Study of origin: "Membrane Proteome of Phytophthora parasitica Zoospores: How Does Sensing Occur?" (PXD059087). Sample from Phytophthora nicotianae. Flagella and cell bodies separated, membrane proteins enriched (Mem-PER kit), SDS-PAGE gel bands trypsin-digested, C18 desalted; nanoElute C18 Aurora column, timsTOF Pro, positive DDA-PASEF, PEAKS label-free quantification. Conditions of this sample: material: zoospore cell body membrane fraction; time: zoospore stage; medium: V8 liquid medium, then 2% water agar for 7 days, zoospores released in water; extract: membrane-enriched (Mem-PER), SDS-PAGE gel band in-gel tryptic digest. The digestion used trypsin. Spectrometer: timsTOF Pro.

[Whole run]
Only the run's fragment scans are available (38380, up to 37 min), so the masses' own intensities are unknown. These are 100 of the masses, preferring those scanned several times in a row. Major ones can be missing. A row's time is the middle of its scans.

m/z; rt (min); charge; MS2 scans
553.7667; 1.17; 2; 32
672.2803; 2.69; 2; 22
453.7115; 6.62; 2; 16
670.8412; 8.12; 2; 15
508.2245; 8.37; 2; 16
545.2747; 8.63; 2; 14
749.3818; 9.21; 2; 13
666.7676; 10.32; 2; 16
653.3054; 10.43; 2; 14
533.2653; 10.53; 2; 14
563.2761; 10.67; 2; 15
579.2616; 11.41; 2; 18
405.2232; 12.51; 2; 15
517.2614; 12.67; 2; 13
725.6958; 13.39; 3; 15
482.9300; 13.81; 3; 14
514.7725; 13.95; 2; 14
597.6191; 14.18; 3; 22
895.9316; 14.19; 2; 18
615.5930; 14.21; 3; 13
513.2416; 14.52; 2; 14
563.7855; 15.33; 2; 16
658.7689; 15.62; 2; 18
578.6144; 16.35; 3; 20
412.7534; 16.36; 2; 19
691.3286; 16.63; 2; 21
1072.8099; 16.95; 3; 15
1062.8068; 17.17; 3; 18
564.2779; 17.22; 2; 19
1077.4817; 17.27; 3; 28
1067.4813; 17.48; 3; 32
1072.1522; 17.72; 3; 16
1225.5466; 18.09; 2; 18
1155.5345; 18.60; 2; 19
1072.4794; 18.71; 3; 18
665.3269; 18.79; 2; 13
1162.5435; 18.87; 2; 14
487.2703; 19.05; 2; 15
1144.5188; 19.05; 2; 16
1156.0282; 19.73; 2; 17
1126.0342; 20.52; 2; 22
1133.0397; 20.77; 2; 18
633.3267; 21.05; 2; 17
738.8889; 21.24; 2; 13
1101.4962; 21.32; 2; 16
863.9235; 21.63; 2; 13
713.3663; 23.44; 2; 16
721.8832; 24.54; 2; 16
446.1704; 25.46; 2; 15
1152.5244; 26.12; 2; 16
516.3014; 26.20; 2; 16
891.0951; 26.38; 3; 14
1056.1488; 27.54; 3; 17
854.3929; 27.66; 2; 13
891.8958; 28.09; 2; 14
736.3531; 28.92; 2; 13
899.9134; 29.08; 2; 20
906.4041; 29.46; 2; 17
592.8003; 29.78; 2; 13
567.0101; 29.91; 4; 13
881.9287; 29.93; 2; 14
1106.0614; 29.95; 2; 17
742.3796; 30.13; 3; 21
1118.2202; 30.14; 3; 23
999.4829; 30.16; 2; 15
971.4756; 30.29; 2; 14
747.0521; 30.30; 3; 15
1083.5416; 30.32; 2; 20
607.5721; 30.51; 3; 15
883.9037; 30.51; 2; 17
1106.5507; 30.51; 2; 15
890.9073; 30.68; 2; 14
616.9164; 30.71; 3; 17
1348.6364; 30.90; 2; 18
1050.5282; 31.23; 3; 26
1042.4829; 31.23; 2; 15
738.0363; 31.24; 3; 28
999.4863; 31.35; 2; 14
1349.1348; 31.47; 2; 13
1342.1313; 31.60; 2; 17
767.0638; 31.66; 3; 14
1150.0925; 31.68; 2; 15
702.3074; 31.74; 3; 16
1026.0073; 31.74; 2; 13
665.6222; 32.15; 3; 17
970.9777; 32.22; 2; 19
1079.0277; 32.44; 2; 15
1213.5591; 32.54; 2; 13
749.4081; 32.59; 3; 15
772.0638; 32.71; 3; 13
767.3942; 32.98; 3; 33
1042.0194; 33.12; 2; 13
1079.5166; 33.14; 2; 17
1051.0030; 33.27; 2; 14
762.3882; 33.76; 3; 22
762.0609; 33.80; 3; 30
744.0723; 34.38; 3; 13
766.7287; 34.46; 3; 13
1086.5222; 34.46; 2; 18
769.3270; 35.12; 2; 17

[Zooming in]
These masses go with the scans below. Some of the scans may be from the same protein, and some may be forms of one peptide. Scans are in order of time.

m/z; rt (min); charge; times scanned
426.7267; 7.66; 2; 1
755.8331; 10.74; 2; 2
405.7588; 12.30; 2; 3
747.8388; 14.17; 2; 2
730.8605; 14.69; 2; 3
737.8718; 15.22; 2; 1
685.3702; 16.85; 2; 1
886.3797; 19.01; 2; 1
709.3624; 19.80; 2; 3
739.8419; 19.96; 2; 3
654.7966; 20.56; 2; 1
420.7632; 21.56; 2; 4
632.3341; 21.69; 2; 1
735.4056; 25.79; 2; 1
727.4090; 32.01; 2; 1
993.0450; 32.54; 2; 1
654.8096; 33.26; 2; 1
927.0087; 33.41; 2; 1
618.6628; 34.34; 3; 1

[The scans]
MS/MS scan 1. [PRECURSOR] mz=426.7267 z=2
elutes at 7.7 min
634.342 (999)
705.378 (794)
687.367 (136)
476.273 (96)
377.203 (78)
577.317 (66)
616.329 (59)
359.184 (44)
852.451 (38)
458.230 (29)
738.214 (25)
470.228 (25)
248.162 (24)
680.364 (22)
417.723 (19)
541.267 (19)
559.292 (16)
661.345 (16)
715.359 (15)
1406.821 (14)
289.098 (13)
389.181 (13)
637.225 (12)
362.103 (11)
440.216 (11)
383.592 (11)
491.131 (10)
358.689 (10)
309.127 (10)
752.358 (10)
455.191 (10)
Top candidate: FAGTVETK
Posterior probability: 0.99
Source protein: Glyceraldehyde-3-phosphate dehydrogenase (AM588_10000198, A0A0W8CA57)
Annotated peaks:
| m/z | ion |
|---|---|
| 248.162 | y2+ |
| 377.203 | y3+ |
| 476.273 | y4+ |
| 577.317 | y5+ |
| 634.342 | y6+ |
| 705.378 | y7+ |
| 616.329 | y6-H2O+ |
| 687.367 | y7-H2O+ |
| 417.723 | prec-H2O++ |
| 852.451 | prec+ |

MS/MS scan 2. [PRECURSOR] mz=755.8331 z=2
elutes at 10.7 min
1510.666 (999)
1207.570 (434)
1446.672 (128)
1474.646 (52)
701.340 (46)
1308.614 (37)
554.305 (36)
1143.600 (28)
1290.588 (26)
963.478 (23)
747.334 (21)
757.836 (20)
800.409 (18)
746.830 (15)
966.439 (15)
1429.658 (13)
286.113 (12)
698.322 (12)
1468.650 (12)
Top candidate: DSTPM[+15.9949]YVM[+15.9949]GVNHK
Posterior probability: 0.99
Source protein: Glyceraldehyde-3-phosphate dehydrogenase (AM588_10000198, A0A0W8CA57)
Annotated peaks:
| m/z | ion |
|---|---|
| 554.305 | y5+ |
| 701.340 | y6+ |
| 800.409 | y7+ |
| 963.478 | y8+ |
| 1207.570 | y10+ |
| 1308.614 | y11+ |
| 698.322 | y12++ |
| 1290.588 | y11-H2O+ |
| 746.830 | prec-H2O++ |
| 747.334 | prec-NH3++ |
| 1510.666 | prec+ |

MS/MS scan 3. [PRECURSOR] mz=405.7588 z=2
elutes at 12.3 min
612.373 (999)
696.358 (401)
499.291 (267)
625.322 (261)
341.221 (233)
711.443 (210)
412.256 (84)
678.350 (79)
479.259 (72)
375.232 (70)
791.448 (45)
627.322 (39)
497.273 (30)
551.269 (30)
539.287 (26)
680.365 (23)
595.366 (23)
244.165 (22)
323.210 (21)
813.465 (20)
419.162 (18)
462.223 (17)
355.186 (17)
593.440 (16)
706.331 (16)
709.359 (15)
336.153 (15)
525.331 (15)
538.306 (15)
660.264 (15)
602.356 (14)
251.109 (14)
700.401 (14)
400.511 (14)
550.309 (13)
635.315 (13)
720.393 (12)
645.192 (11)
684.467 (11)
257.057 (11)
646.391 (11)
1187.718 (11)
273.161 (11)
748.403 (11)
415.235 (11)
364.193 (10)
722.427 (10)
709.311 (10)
Top candidate: VVISAPPK
Posterior probability: 0.99
Source protein: Glyceraldehyde-3-phosphate dehydrogenase (AM588_10000198, A0A0W8CA57)
Annotated peaks:
| m/z | ion |
|---|---|
| 244.165 | y2+ |
| 341.221 | y3+ |
| 412.256 | y4+ |
| 499.291 | y5+ |
| 612.373 | y6+ |
| 711.443 | y7+ |
| 323.210 | y3-H2O+ |
| 646.391 | b7-H2O+ |

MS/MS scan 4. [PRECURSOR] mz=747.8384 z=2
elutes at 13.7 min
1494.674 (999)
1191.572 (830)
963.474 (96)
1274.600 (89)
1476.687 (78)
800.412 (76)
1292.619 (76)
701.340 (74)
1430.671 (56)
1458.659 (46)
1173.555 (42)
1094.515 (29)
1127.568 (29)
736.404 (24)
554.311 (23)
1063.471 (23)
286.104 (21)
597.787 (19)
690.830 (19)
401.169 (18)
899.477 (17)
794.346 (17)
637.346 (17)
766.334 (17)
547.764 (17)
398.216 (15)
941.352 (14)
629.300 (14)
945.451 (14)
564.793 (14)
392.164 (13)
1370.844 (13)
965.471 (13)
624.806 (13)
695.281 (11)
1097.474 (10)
Relative to scan 2, the neutral mass is about 15.99 Da lighter. Recurring here: scan 2's y5+, y6+, y7+ and y8+. Shifted by that mass: that scan's y10+ to 1191.572, y11+ to 1292.619.
Top candidate: DSTPMYVM[+15.9949]GVNHK
Posterior probability: 0.99
Source protein: Glyceraldehyde-3-phosphate dehydrogenase (AM588_10000198, A0A0W8CA57)
Annotated peaks:
| m/z | ion |
|---|---|
| 398.216 | y3+ |
| 554.311 | y5+ |
| 701.340 | y6+ |
| 800.412 | y7+ |
| 963.474 | y8+ |
| 1094.515 | y9+ |
| 547.764 | y9++ |
| 1191.572 | y10+ |
| 1292.619 | y11+ |
| 401.169 | b4+ |
| 695.281 | b6+ |
| 794.346 | b7+ |
| 1097.474 | b10+ |
| 637.346 | y6-CH4SO+ |
| 899.477 | y8-CH4SO+ |
| 1127.568 | y10-CH4SO+ |
| 1274.600 | y11-H2O+ |
| 286.104 | b3-H2O+ |
| 1494.674 | prec+ |
| 392.164 | internal PMY |

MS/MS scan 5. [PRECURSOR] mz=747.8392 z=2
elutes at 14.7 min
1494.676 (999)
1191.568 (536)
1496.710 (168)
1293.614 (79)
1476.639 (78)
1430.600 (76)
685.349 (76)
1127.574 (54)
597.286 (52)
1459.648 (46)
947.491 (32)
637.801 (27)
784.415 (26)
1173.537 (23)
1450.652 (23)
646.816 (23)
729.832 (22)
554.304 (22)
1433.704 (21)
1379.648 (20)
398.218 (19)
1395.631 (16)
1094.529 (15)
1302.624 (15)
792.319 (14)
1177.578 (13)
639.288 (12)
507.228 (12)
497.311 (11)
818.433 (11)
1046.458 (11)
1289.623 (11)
Same precursor as scan 4. A modification may sit on another residue here, which would move the fragments between the two sites. Recurring here: scan 4's y3+, y5+, y9+ and y10+.
Top candidate: DSTPM[+15.9949]YVMGVNHK
Posterior probability: 0.99
Source protein: Glyceraldehyde-3-phosphate dehydrogenase (AM588_10000198, A0A0W8CA57)
Annotated peaks:
| m/z | ion |
|---|---|
| 398.218 | y3+ |
| 554.304 | y5+ |
| 685.349 | y6+ |
| 784.415 | y7+ |
| 947.491 | y8+ |
| 1094.529 | y9+ |
| 1191.568 | y10+ |
| 646.816 | y11++ |
| 1379.648 | y12+ |
| 1127.574 | y10-CH4SO+ |
| 637.801 | y11-H2O++ |
| 792.319 | b7-H2O+ |
| 1494.676 | prec+ |
| 507.228 | internal PM[+15.9949]YV |

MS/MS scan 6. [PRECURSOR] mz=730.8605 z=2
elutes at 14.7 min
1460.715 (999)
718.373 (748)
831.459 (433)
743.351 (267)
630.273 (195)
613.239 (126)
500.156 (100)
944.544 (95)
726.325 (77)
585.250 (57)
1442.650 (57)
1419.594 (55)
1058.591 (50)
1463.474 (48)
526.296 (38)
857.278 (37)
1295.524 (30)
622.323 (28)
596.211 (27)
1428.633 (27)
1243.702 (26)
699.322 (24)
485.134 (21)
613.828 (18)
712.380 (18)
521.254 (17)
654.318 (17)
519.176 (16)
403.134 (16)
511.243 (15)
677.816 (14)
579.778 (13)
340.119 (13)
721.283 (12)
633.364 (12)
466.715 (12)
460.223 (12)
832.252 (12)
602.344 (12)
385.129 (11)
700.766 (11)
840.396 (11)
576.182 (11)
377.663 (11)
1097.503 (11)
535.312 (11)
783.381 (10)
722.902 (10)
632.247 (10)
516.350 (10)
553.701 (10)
Top candidate: GC[+57.0215]GQNIIPSSTGAAK
Posterior probability: 0.90
Source protein: Glyceraldehyde-3-phosphate dehydrogenase (AM588_10000198, A0A0W8CA57)
Annotated peaks:
| m/z | ion |
|---|---|
| 718.373 | y8+ |
| 831.459 | y9+ |
| 944.544 | y10+ |
| 1058.591 | y11+ |
| 403.134 | b4+ |
| 630.273 | b6+ |
| 743.351 | b7+ |
| 840.396 | b8+ |
| 613.828 | y13-NH3++ |
| 385.129 | b4-H2O+ |
| 500.156 | b5-NH3+ |
| 613.239 | b6-NH3+ |
| 726.325 | b7-NH3+ |
| 1097.503 | b11-H2O+ |
| 1460.715 | prec+ |

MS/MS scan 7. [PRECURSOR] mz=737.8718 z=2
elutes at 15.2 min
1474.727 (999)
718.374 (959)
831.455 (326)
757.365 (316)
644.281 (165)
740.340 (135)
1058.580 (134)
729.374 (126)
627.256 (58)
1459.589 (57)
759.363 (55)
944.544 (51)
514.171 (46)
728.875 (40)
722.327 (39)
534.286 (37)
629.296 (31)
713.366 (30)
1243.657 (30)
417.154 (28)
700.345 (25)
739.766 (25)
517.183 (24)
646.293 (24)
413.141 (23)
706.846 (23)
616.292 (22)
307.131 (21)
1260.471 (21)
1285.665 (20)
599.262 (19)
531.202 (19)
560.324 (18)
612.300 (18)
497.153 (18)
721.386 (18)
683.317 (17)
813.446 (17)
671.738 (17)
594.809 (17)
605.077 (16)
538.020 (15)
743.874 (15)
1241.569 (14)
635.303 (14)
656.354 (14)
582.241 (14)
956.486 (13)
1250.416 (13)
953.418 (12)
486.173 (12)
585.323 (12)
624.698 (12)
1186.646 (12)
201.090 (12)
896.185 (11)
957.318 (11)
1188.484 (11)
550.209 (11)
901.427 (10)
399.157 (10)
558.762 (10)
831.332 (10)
Compared with scan 6, the neutral mass is about 14.02 Da heavier. Recurring here: that scan's y8+, y9+, y10+ and y11+. Moved by the same mass: scan 6's b4+ to 417.154, b6+ to 644.281, b7+ to 757.365.
Top candidate: GC[+71.0371]GQNIIPSSTGAAK
Posterior probability: 0.75
Alternative assignments: something unlisted, 0.25
Source protein: Glyceraldehyde-3-phosphate dehydrogenase (AM588_10000198, A0A0W8CA57), if the peptide is right
Annotated peaks:
| m/z | ion |
|---|---|
| 534.286 | y6+ |
| 718.374 | y8+ |
| 831.455 | y9+ |
| 944.544 | y10+ |
| 1058.580 | y11+ |
| 1186.646 | y12+ |
| 1243.657 | y13+ |
| 417.154 | b4+ |
| 531.202 | b5+ |
| 644.281 | b6+ |
| 757.365 | b7+ |
| 813.446 | y9-H2O+ |
| 700.345 | y14-H2O++ |
| 514.171 | b5-NH3+ |
| 627.256 | b6-NH3+ |
| 740.340 | b7-NH3+ |
| 729.374 | a7+ |
| 728.875 | prec-H2O++ |
| 1474.727 | prec+ |

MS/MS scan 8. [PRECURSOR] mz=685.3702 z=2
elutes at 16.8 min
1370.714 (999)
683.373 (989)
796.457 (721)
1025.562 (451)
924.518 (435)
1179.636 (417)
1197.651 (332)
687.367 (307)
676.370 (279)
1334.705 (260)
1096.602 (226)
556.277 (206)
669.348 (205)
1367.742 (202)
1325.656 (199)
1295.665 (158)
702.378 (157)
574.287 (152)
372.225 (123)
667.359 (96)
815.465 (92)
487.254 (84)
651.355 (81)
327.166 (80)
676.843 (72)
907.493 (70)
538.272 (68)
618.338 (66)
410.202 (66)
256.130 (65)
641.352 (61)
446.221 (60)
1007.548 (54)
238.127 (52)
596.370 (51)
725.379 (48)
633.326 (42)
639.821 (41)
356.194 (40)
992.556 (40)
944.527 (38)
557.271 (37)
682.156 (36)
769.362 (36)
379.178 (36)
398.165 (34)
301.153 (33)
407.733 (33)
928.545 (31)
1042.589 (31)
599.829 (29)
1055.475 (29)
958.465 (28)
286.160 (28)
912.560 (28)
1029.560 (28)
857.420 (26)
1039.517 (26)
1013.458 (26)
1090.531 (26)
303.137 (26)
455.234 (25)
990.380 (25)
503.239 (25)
Top candidate: ATTATQLPVDGPAK
Posterior probability: 0.99
Source protein: Glyceraldehyde-3-phosphate dehydrogenase (AM588_10000198, A0A0W8CA57)
Annotated peaks:
| m/z | ion |
|---|---|
| 372.225 | y4+ |
| 487.254 | y5+ |
| 683.373 | y7+ |
| 796.457 | y8+ |
| 924.518 | y9+ |
| 1025.562 | y10+ |
| 1096.602 | y11+ |
| 1197.651 | y12+ |
| 446.221 | b5+ |
| 574.287 | b6+ |
| 687.367 | b7+ |
| 907.493 | y9-NH3+ |
| 1007.548 | y10-H2O+ |
| 1179.636 | y12-H2O+ |
| 256.130 | b3-H2O+ |
| 327.166 | b4-H2O+ |
| 556.277 | b6-H2O+ |
| 676.370 | prec-H2O++ |
| 301.153 | internal ATQ |

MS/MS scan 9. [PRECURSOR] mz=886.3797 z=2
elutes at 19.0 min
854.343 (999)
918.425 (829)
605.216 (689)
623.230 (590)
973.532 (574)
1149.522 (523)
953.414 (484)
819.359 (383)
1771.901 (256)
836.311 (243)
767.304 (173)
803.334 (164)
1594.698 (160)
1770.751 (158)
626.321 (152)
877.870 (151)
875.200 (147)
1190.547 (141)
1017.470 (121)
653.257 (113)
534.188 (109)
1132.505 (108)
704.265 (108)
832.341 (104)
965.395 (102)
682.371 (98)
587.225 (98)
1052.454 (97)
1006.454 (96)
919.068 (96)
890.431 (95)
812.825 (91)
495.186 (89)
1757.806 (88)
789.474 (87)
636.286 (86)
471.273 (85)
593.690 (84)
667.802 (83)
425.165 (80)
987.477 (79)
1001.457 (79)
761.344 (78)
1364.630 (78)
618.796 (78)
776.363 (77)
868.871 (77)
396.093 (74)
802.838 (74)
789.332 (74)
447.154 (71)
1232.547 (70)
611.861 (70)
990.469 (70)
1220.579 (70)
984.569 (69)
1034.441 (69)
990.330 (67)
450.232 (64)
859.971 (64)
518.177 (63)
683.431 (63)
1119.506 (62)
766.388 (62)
Top candidate: EYDGSAPVVSNASC[+57.0215]TTN
Posterior probability: 0.99
Source protein: Glyceraldehyde-3-phosphate dehydrogenase (AM588_10000198, A0A0W8CA57)
Annotated peaks:
| m/z | ion |
|---|---|
| 495.186 | y4+ |
| 653.257 | y6+ |
| 767.304 | y7+ |
| 854.343 | y8+ |
| 953.414 | y9+ |
| 1052.454 | y10+ |
| 1149.522 | y11+ |
| 1220.579 | y12+ |
| 1364.630 | y14+ |
| 623.230 | b6+ |
| 819.359 | b8+ |
| 918.425 | b9+ |
| 1119.506 | b11+ |
| 1190.547 | b12+ |
| 836.311 | y8-H2O+ |
| 1034.441 | y10-H2O+ |
| 1132.505 | y11-NH3+ |
| 447.154 | b4-H2O+ |
| 534.188 | b5-H2O+ |
| 605.216 | b6-H2O+ |
| 890.431 | a9+ |
| 877.870 | prec-NH3++ |

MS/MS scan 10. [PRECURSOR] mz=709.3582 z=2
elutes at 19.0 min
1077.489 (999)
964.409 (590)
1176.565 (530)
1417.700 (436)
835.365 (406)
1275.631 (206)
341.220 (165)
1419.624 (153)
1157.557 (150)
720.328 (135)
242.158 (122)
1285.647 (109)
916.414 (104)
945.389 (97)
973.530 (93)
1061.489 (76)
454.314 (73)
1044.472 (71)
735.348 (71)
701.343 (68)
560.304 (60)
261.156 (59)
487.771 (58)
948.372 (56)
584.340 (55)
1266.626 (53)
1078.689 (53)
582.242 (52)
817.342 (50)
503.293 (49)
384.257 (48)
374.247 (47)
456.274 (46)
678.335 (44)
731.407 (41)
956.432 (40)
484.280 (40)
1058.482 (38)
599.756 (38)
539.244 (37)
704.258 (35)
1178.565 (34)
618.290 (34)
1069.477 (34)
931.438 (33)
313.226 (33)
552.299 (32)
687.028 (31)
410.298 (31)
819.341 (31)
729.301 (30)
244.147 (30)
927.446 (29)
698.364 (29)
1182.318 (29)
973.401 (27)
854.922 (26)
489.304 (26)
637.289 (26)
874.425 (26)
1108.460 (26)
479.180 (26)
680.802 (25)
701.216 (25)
Top candidate: AAVVIEDC[+57.0215]GEIKN
Posterior probability: 0.99
Source protein: Peptidyl-prolyl cis-trans isomerase (AM587_10016752, W2P548)
Annotated peaks:
| m/z | ion |
|---|---|
| 261.156 | y2+ |
| 374.247 | y3+ |
| 560.304 | y5+ |
| 720.328 | y6+ |
| 835.365 | y7+ |
| 964.409 | y8+ |
| 1077.489 | y9+ |
| 539.244 | y9++ |
| 1176.565 | y10+ |
| 1275.631 | y11+ |
| 341.220 | b4+ |
| 698.364 | b7+ |
| 1044.472 | b10+ |
| 1157.557 | b11+ |
| 1285.647 | b12+ |
| 817.342 | y7-H2O+ |
| 313.226 | a4+ |
| 1417.700 | prec+ |

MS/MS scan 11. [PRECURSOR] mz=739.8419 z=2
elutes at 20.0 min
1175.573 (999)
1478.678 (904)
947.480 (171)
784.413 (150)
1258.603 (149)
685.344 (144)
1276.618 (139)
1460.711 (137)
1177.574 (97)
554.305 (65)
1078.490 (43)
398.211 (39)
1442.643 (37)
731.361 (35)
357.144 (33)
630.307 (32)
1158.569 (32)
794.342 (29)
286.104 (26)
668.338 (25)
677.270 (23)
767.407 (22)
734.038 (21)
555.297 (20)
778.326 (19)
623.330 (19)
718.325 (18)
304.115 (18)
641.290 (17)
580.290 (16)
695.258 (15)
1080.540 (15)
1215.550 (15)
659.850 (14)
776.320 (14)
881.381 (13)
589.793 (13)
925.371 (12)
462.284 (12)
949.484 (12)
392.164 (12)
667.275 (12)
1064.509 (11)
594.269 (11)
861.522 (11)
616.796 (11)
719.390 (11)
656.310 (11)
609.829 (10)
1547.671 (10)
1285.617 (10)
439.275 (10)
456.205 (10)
Compared with scan 4, this peptide measures about 15.99 Da lighter. Recurring here: scan 4's b7+, y3+ and y5+. Moved by the same mass: that scan's y6+ to 685.344, y7+ to 784.413, y8+ to 947.480, y10+ to 1175.573, y11+ to 1276.618.
Top candidate: DSTPMYVMGVNHK
Posterior probability: 0.99
Source protein: Glyceraldehyde-3-phosphate dehydrogenase (AM588_10000198, A0A0W8CA57)
Annotated peaks:
| m/z | ion |
|---|---|
| 398.211 | y3+ |
| 554.305 | y5+ |
| 685.344 | y6+ |
| 784.413 | y7+ |
| 947.480 | y8+ |
| 1175.573 | y10+ |
| 1276.618 | y11+ |
| 304.115 | b3+ |
| 695.258 | b6+ |
| 794.342 | b7+ |
| 925.371 | b8+ |
| 1258.603 | y11-H2O+ |
| 630.307 | y11-NH3++ |
| 286.104 | b3-H2O+ |
| 677.270 | b6-H2O+ |
| 776.320 | b7-H2O+ |
| 667.275 | a6+ |
| 1478.678 | prec+ |
| 392.164 | internal PMY |

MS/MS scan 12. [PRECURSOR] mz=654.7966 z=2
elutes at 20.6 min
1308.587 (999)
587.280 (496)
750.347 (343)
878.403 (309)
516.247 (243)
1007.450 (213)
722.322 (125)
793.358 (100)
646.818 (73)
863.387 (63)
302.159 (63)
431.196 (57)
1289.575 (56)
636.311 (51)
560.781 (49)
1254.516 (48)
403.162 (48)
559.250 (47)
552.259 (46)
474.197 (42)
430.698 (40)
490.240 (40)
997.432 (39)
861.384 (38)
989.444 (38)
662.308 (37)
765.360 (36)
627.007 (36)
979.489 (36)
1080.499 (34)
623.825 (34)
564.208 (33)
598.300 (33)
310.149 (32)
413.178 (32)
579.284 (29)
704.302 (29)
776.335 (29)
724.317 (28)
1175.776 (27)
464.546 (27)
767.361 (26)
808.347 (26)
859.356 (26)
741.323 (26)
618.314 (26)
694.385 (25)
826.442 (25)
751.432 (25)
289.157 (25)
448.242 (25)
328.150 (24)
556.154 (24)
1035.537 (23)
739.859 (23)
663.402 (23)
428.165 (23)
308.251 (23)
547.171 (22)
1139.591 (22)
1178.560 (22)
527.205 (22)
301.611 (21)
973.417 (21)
Top candidate: MGLEQYAPEDR
Posterior probability: 0.99
Source protein: Ferrochelatase, mitochondrial (L914_01404, W2P2Z9)
Annotated peaks:
| m/z | ion |
|---|---|
| 516.247 | y4+ |
| 587.280 | y5+ |
| 750.347 | y6+ |
| 878.403 | y7+ |
| 1007.450 | y8+ |
| 302.159 | b3+ |
| 431.196 | b4+ |
| 559.250 | b5+ |
| 722.322 | b6+ |
| 793.358 | b7+ |
| 861.384 | y7-NH3+ |
| 430.698 | y7-H2O++ |
| 989.444 | y8-H2O+ |
| 552.259 | y9-NH3++ |
| 704.302 | b6-H2O+ |
| 776.335 | b7-NH3+ |
| 765.360 | a7+ |
| 1308.587 | prec+ |

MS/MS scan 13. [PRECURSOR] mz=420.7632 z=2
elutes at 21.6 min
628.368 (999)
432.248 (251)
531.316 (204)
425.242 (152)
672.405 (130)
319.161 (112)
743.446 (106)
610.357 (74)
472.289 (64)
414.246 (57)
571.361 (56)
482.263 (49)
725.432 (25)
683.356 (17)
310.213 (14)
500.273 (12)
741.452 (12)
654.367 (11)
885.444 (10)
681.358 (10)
Top candidate: VLPVLN[+0.9840]GK
Posterior probability: 0.95
Source protein: Glyceraldehyde-3-phosphate dehydrogenase (AM588_10000198, A0A0W8CA57)
Annotated peaks:
| m/z | ion |
|---|---|
| 319.161 | y3+ |
| 432.248 | y4+ |
| 531.316 | y5+ |
| 628.368 | y6+ |
| 741.452 | y7+ |
| 310.213 | b3+ |
| 425.242 | internal PVLN[+0.9840] |
| 482.263 | internal PVLN[+0.9840]G |

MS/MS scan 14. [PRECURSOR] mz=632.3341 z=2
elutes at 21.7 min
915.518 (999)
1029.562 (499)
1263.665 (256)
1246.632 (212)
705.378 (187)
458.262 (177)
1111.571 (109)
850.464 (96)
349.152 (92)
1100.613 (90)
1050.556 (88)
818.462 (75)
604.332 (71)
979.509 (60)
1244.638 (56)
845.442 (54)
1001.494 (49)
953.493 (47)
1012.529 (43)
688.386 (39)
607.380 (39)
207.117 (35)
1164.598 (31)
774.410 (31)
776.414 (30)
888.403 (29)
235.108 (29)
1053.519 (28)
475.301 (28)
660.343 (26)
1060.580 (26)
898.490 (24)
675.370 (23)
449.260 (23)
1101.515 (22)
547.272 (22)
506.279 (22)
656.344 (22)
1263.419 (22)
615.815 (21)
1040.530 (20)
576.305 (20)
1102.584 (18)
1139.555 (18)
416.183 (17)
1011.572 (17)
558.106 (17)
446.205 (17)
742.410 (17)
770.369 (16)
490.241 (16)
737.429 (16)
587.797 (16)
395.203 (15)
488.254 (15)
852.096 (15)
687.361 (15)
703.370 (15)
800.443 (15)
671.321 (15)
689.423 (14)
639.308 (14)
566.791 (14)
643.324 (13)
Top candidate: YANPLTEQSLK
Posterior probability: 0.99
Source protein: Ferrochelatase, mitochondrial (L914_01404, W2P2Z9)
Annotated peaks:
| m/z | ion |
|---|---|
| 604.332 | y5+ |
| 705.378 | y6+ |
| 818.462 | y7+ |
| 915.518 | y8+ |
| 458.262 | y8++ |
| 1029.562 | y9+ |
| 235.108 | b2+ |
| 349.152 | b3+ |
| 446.205 | b4+ |
| 660.343 | b6+ |
| 898.490 | y8-NH3+ |
| 449.260 | y8-H2O++ |
| 1012.529 | y9-NH3+ |
| 506.279 | y9-H2O++ |
| 1263.665 | prec+ |
Likely co-fragmented peptide: TNAENEFVTIK (2+), giving y5+ 607.380, y7+ 850.464, y8+ 979.509, y9+ 1050.556, y10+ 1164.598

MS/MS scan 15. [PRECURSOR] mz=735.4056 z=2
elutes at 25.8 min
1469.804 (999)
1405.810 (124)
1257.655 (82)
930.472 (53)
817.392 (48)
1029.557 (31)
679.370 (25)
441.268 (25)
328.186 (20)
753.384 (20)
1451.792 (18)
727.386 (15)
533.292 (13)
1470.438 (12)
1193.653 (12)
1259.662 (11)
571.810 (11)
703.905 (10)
Top candidate: LVDLVLHM[+15.9949]ATVDK
Posterior probability: 0.99
Source protein: Glyceraldehyde-3-phosphate dehydrogenase (AM588_10000198, A0A0W8CA57)
Annotated peaks:
| m/z | ion |
|---|---|
| 533.292 | y5+ |
| 817.392 | y7+ |
| 930.472 | y8+ |
| 1029.557 | y9+ |
| 571.810 | y10++ |
| 1257.655 | y11+ |
| 328.186 | b3+ |
| 441.268 | b4+ |
| 753.384 | y7-CH4SO+ |
| 1193.653 | y11-CH4SO+ |
| 1469.804 | prec+ |

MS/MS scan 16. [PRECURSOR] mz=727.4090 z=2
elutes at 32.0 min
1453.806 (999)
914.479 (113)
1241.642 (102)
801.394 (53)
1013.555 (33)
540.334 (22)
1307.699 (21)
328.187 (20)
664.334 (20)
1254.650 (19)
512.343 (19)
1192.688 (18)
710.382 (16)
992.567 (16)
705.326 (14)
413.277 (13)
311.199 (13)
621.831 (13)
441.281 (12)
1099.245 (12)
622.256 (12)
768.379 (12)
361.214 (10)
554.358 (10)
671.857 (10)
Against scan 15, the neutral mass is about 15.99 Da lighter. Recurring here: that scan's b3+. Shifted by that mass: scan 15's y7+ to 801.394, y8+ to 914.479, y9+ to 1013.555, y11+ to 1241.642.
Top candidate: LVDLVLHMATVDK
Posterior probability: 0.99
Source protein: Glyceraldehyde-3-phosphate dehydrogenase (AM588_10000198, A0A0W8CA57)
Annotated peaks:
| m/z | ion |
|---|---|
| 361.214 | y3+ |
| 664.334 | y6+ |
| 801.394 | y7+ |
| 914.479 | y8+ |
| 1013.555 | y9+ |
| 1241.642 | y11+ |
| 328.187 | b3+ |
| 540.334 | b5+ |
| 992.567 | b9+ |
| 1192.688 | b11+ |
| 1307.699 | b12+ |
| 512.343 | a5+ |
| 1453.806 | prec+ |

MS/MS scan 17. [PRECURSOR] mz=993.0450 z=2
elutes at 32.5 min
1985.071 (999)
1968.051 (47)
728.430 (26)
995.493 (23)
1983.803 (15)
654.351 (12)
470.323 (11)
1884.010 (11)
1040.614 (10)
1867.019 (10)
Top candidate: TPQIVDQYAQIGGGSPILK
Posterior probability: 0.60
Alternative assignments: something unlisted, 0.40
Source protein: Ferrochelatase, mitochondrial (L914_01404, W2P2Z9), if the peptide is right
Annotated peaks:
| m/z | ion |
|---|---|
| 728.430 | y8+ |
| 1040.614 | y11+ |
| 1884.010 | y18+ |
| 654.351 | b6+ |
| 1867.019 | y18-NH3+ |
| 1985.071 | prec+ |

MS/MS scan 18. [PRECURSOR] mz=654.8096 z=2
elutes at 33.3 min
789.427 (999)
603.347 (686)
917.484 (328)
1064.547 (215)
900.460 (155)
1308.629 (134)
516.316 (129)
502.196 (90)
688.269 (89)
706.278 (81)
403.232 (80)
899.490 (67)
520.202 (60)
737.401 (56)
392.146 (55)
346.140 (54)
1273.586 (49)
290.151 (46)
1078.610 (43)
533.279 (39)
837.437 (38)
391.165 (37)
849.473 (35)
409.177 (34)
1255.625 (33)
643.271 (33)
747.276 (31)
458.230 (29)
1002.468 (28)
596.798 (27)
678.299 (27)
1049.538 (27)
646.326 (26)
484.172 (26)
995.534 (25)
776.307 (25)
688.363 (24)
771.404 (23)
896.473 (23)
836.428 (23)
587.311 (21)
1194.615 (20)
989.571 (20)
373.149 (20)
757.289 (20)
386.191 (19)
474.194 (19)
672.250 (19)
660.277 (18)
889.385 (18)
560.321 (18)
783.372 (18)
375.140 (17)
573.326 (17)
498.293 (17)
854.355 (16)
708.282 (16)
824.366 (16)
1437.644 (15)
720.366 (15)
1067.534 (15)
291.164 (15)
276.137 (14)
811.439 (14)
Top candidate: EDFQWSLIDR
Posterior probability: 0.99
Source protein: Ferrochelatase, mitochondrial (L914_01404, W2P2Z9)
Annotated peaks:
| m/z | ion |
|---|---|
| 290.151 | y2+ |
| 403.232 | y3+ |
| 516.316 | y4+ |
| 603.347 | y5+ |
| 789.427 | y6+ |
| 917.484 | y7+ |
| 1064.547 | y8+ |
| 392.146 | b3+ |
| 520.202 | b4+ |
| 706.278 | b5+ |
| 771.404 | y6-H2O+ |
| 899.490 | y7-H2O+ |
| 900.460 | y7-NH3+ |
| 502.196 | b4-H2O+ |
| 688.269 | b5-H2O+ |
| 889.385 | b7-NH3+ |
| 1002.468 | b8-NH3+ |
| 1308.629 | prec+ |
| 276.137 | internal FQ |
| 391.165 | internal DFQ |

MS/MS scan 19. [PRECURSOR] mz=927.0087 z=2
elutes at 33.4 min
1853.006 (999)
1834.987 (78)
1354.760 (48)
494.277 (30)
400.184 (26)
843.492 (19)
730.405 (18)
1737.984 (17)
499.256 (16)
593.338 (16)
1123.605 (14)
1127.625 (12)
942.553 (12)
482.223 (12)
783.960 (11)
Top candidate: DGNLVINGQVIHVFTAR
Posterior probability: 0.99
Source protein: Glyceraldehyde-3-phosphate dehydrogenase (AM588_10000198, A0A0W8CA57)
Annotated peaks:
| m/z | ion |
|---|---|
| 494.277 | y4+ |
| 593.338 | y5+ |
| 730.405 | y6+ |
| 843.492 | y7+ |
| 942.553 | y8+ |
| 1127.625 | y10+ |
| 1354.760 | y12+ |
| 783.960 | y14++ |
| 1737.984 | y16+ |
| 400.184 | b4+ |
| 499.256 | b5+ |
| 1123.605 | b11+ |
| 482.223 | b5-NH3+ |
| 1853.006 | prec+ |

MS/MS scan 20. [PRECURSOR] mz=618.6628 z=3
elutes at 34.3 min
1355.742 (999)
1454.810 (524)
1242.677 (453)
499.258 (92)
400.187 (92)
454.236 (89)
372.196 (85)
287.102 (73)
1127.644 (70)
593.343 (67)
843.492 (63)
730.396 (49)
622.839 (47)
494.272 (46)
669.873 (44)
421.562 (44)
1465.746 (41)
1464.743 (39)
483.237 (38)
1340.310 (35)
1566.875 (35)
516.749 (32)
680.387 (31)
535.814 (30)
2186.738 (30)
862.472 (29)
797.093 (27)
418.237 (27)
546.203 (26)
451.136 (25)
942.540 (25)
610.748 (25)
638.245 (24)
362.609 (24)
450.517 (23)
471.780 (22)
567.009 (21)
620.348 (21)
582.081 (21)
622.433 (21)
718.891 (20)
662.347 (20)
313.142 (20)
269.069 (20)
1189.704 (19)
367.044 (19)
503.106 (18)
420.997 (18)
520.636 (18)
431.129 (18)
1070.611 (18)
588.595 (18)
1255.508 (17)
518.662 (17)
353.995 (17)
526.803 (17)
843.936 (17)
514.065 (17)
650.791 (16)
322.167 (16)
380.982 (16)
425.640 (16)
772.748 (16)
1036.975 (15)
Against scan 19, the neutral mass is about 0.96 Da heavier. The peaks in common include that scan's b4+, b5+, y4+, y5+, y6+, y7+, y8+ and y10+. Moved by the same mass: scan 19's y12+ to 1355.742.
Top candidate: DGNLVIN[+0.9840]GQVIHVFTAR
Posterior probability: 0.99
Source protein: Glyceraldehyde-3-phosphate dehydrogenase (AM588_10000198, A0A0W8CA57)
Annotated peaks:
| m/z | ion |
|---|---|
| 494.272 | y4+ |
| 593.343 | y5+ |
| 730.396 | y6+ |
| 843.492 | y7+ |
| 942.540 | y8+ |
| 471.780 | y8++ |
| 1070.611 | y9+ |
| 535.814 | y9++ |
| 1127.644 | y10+ |
| 1242.677 | y11+ |
| 1355.742 | y12+ |
| 1454.810 | y13+ |
| 287.102 | b3+ |
| 400.187 | b4+ |
| 499.258 | b5+ |
| 526.803 | y9-H2O++ |
| 669.873 | y12-NH3++ |
| 718.891 | y13-H2O++ |

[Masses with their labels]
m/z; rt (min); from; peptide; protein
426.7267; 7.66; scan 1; FAGTVETK; Glyceraldehyde-3-phosphate dehydrogenase (A0A0W8CA57)
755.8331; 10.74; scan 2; DSTPM[+15.9949]YVM[+15.9949]GVNHK; Glyceraldehyde-3-phosphate dehydrogenase (A0A0W8CA57)
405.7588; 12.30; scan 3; VVISAPPK; Glyceraldehyde-3-phosphate dehydrogenase (A0A0W8CA57)
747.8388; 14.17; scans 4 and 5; DSTPM[+15.9949]YVMGVNHK; Glyceraldehyde-3-phosphate dehydrogenase (A0A0W8CA57)
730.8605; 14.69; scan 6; GC[+57.0215]GQNIIPSSTGAAK; Glyceraldehyde-3-phosphate dehydrogenase (A0A0W8CA57)
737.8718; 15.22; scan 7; GC[+71.0371]GQNIIPSSTGAAK (uncertain); Glyceraldehyde-3-phosphate dehydrogenase (A0A0W8CA57), if the peptide is right
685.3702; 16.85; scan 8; ATTATQLPVDGPAK; Glyceraldehyde-3-phosphate dehydrogenase (A0A0W8CA57)
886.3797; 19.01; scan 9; EYDGSAPVVSNASC[+57.0215]TTN; Glyceraldehyde-3-phosphate dehydrogenase (A0A0W8CA57)
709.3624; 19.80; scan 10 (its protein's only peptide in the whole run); AAVVIEDC[+57.0215]GEIKN; Peptidyl-prolyl cis-trans isomerase (W2P548) (rests on one peptide)
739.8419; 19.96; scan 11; DSTPMYVMGVNHK; Glyceraldehyde-3-phosphate dehydrogenase (A0A0W8CA57)
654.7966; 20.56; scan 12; MGLEQYAPEDR; Ferrochelatase, mitochondrial (W2P2Z9)
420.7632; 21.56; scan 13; VLPVLN[+0.9840]GK; Glyceraldehyde-3-phosphate dehydrogenase (A0A0W8CA57)
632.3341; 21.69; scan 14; YANPLTEQSLK; Ferrochelatase, mitochondrial (W2P2Z9)
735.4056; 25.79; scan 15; LVDLVLHM[+15.9949]ATVDK; Glyceraldehyde-3-phosphate dehydrogenase (A0A0W8CA57)
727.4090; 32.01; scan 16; LVDLVLHMATVDK; Glyceraldehyde-3-phosphate dehydrogenase (A0A0W8CA57)
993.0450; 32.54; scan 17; TPQIVDQYAQIGGGSPILK (uncertain); Ferrochelatase, mitochondrial (W2P2Z9), if the peptide is right
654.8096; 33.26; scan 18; EDFQWSLIDR; Ferrochelatase, mitochondrial (W2P2Z9)
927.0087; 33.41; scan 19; DGNLVINGQVIHVFTAR; Glyceraldehyde-3-phosphate dehydrogenase (A0A0W8CA57)
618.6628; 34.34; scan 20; DGNLVIN[+0.9840]GQVIHVFTAR; Glyceraldehyde-3-phosphate dehydrogenase (A0A0W8CA57)

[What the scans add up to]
- Scans 1, 2, 3, 4, 5, 6, 8, 9, 11, 13, 15, 16, 19 and 20: 9 peptides of Glyceraldehyde-3-phosphate dehydrogenase (AM588_10000198, A0A0W8CA57). These scans cover residues 57-81, 120-157, 182-195, 205-219, 224-231 and 328-340 of its 340 residues. Scan 7 may belong here too.
- Scans 12, 14 and 18: 3 peptides of Ferrochelatase, mitochondrial (L914_01404, W2P2Z9). These scans cover residues 110-120, 162-171 and 188-198 of its 369 residues. Scan 17 may belong here too.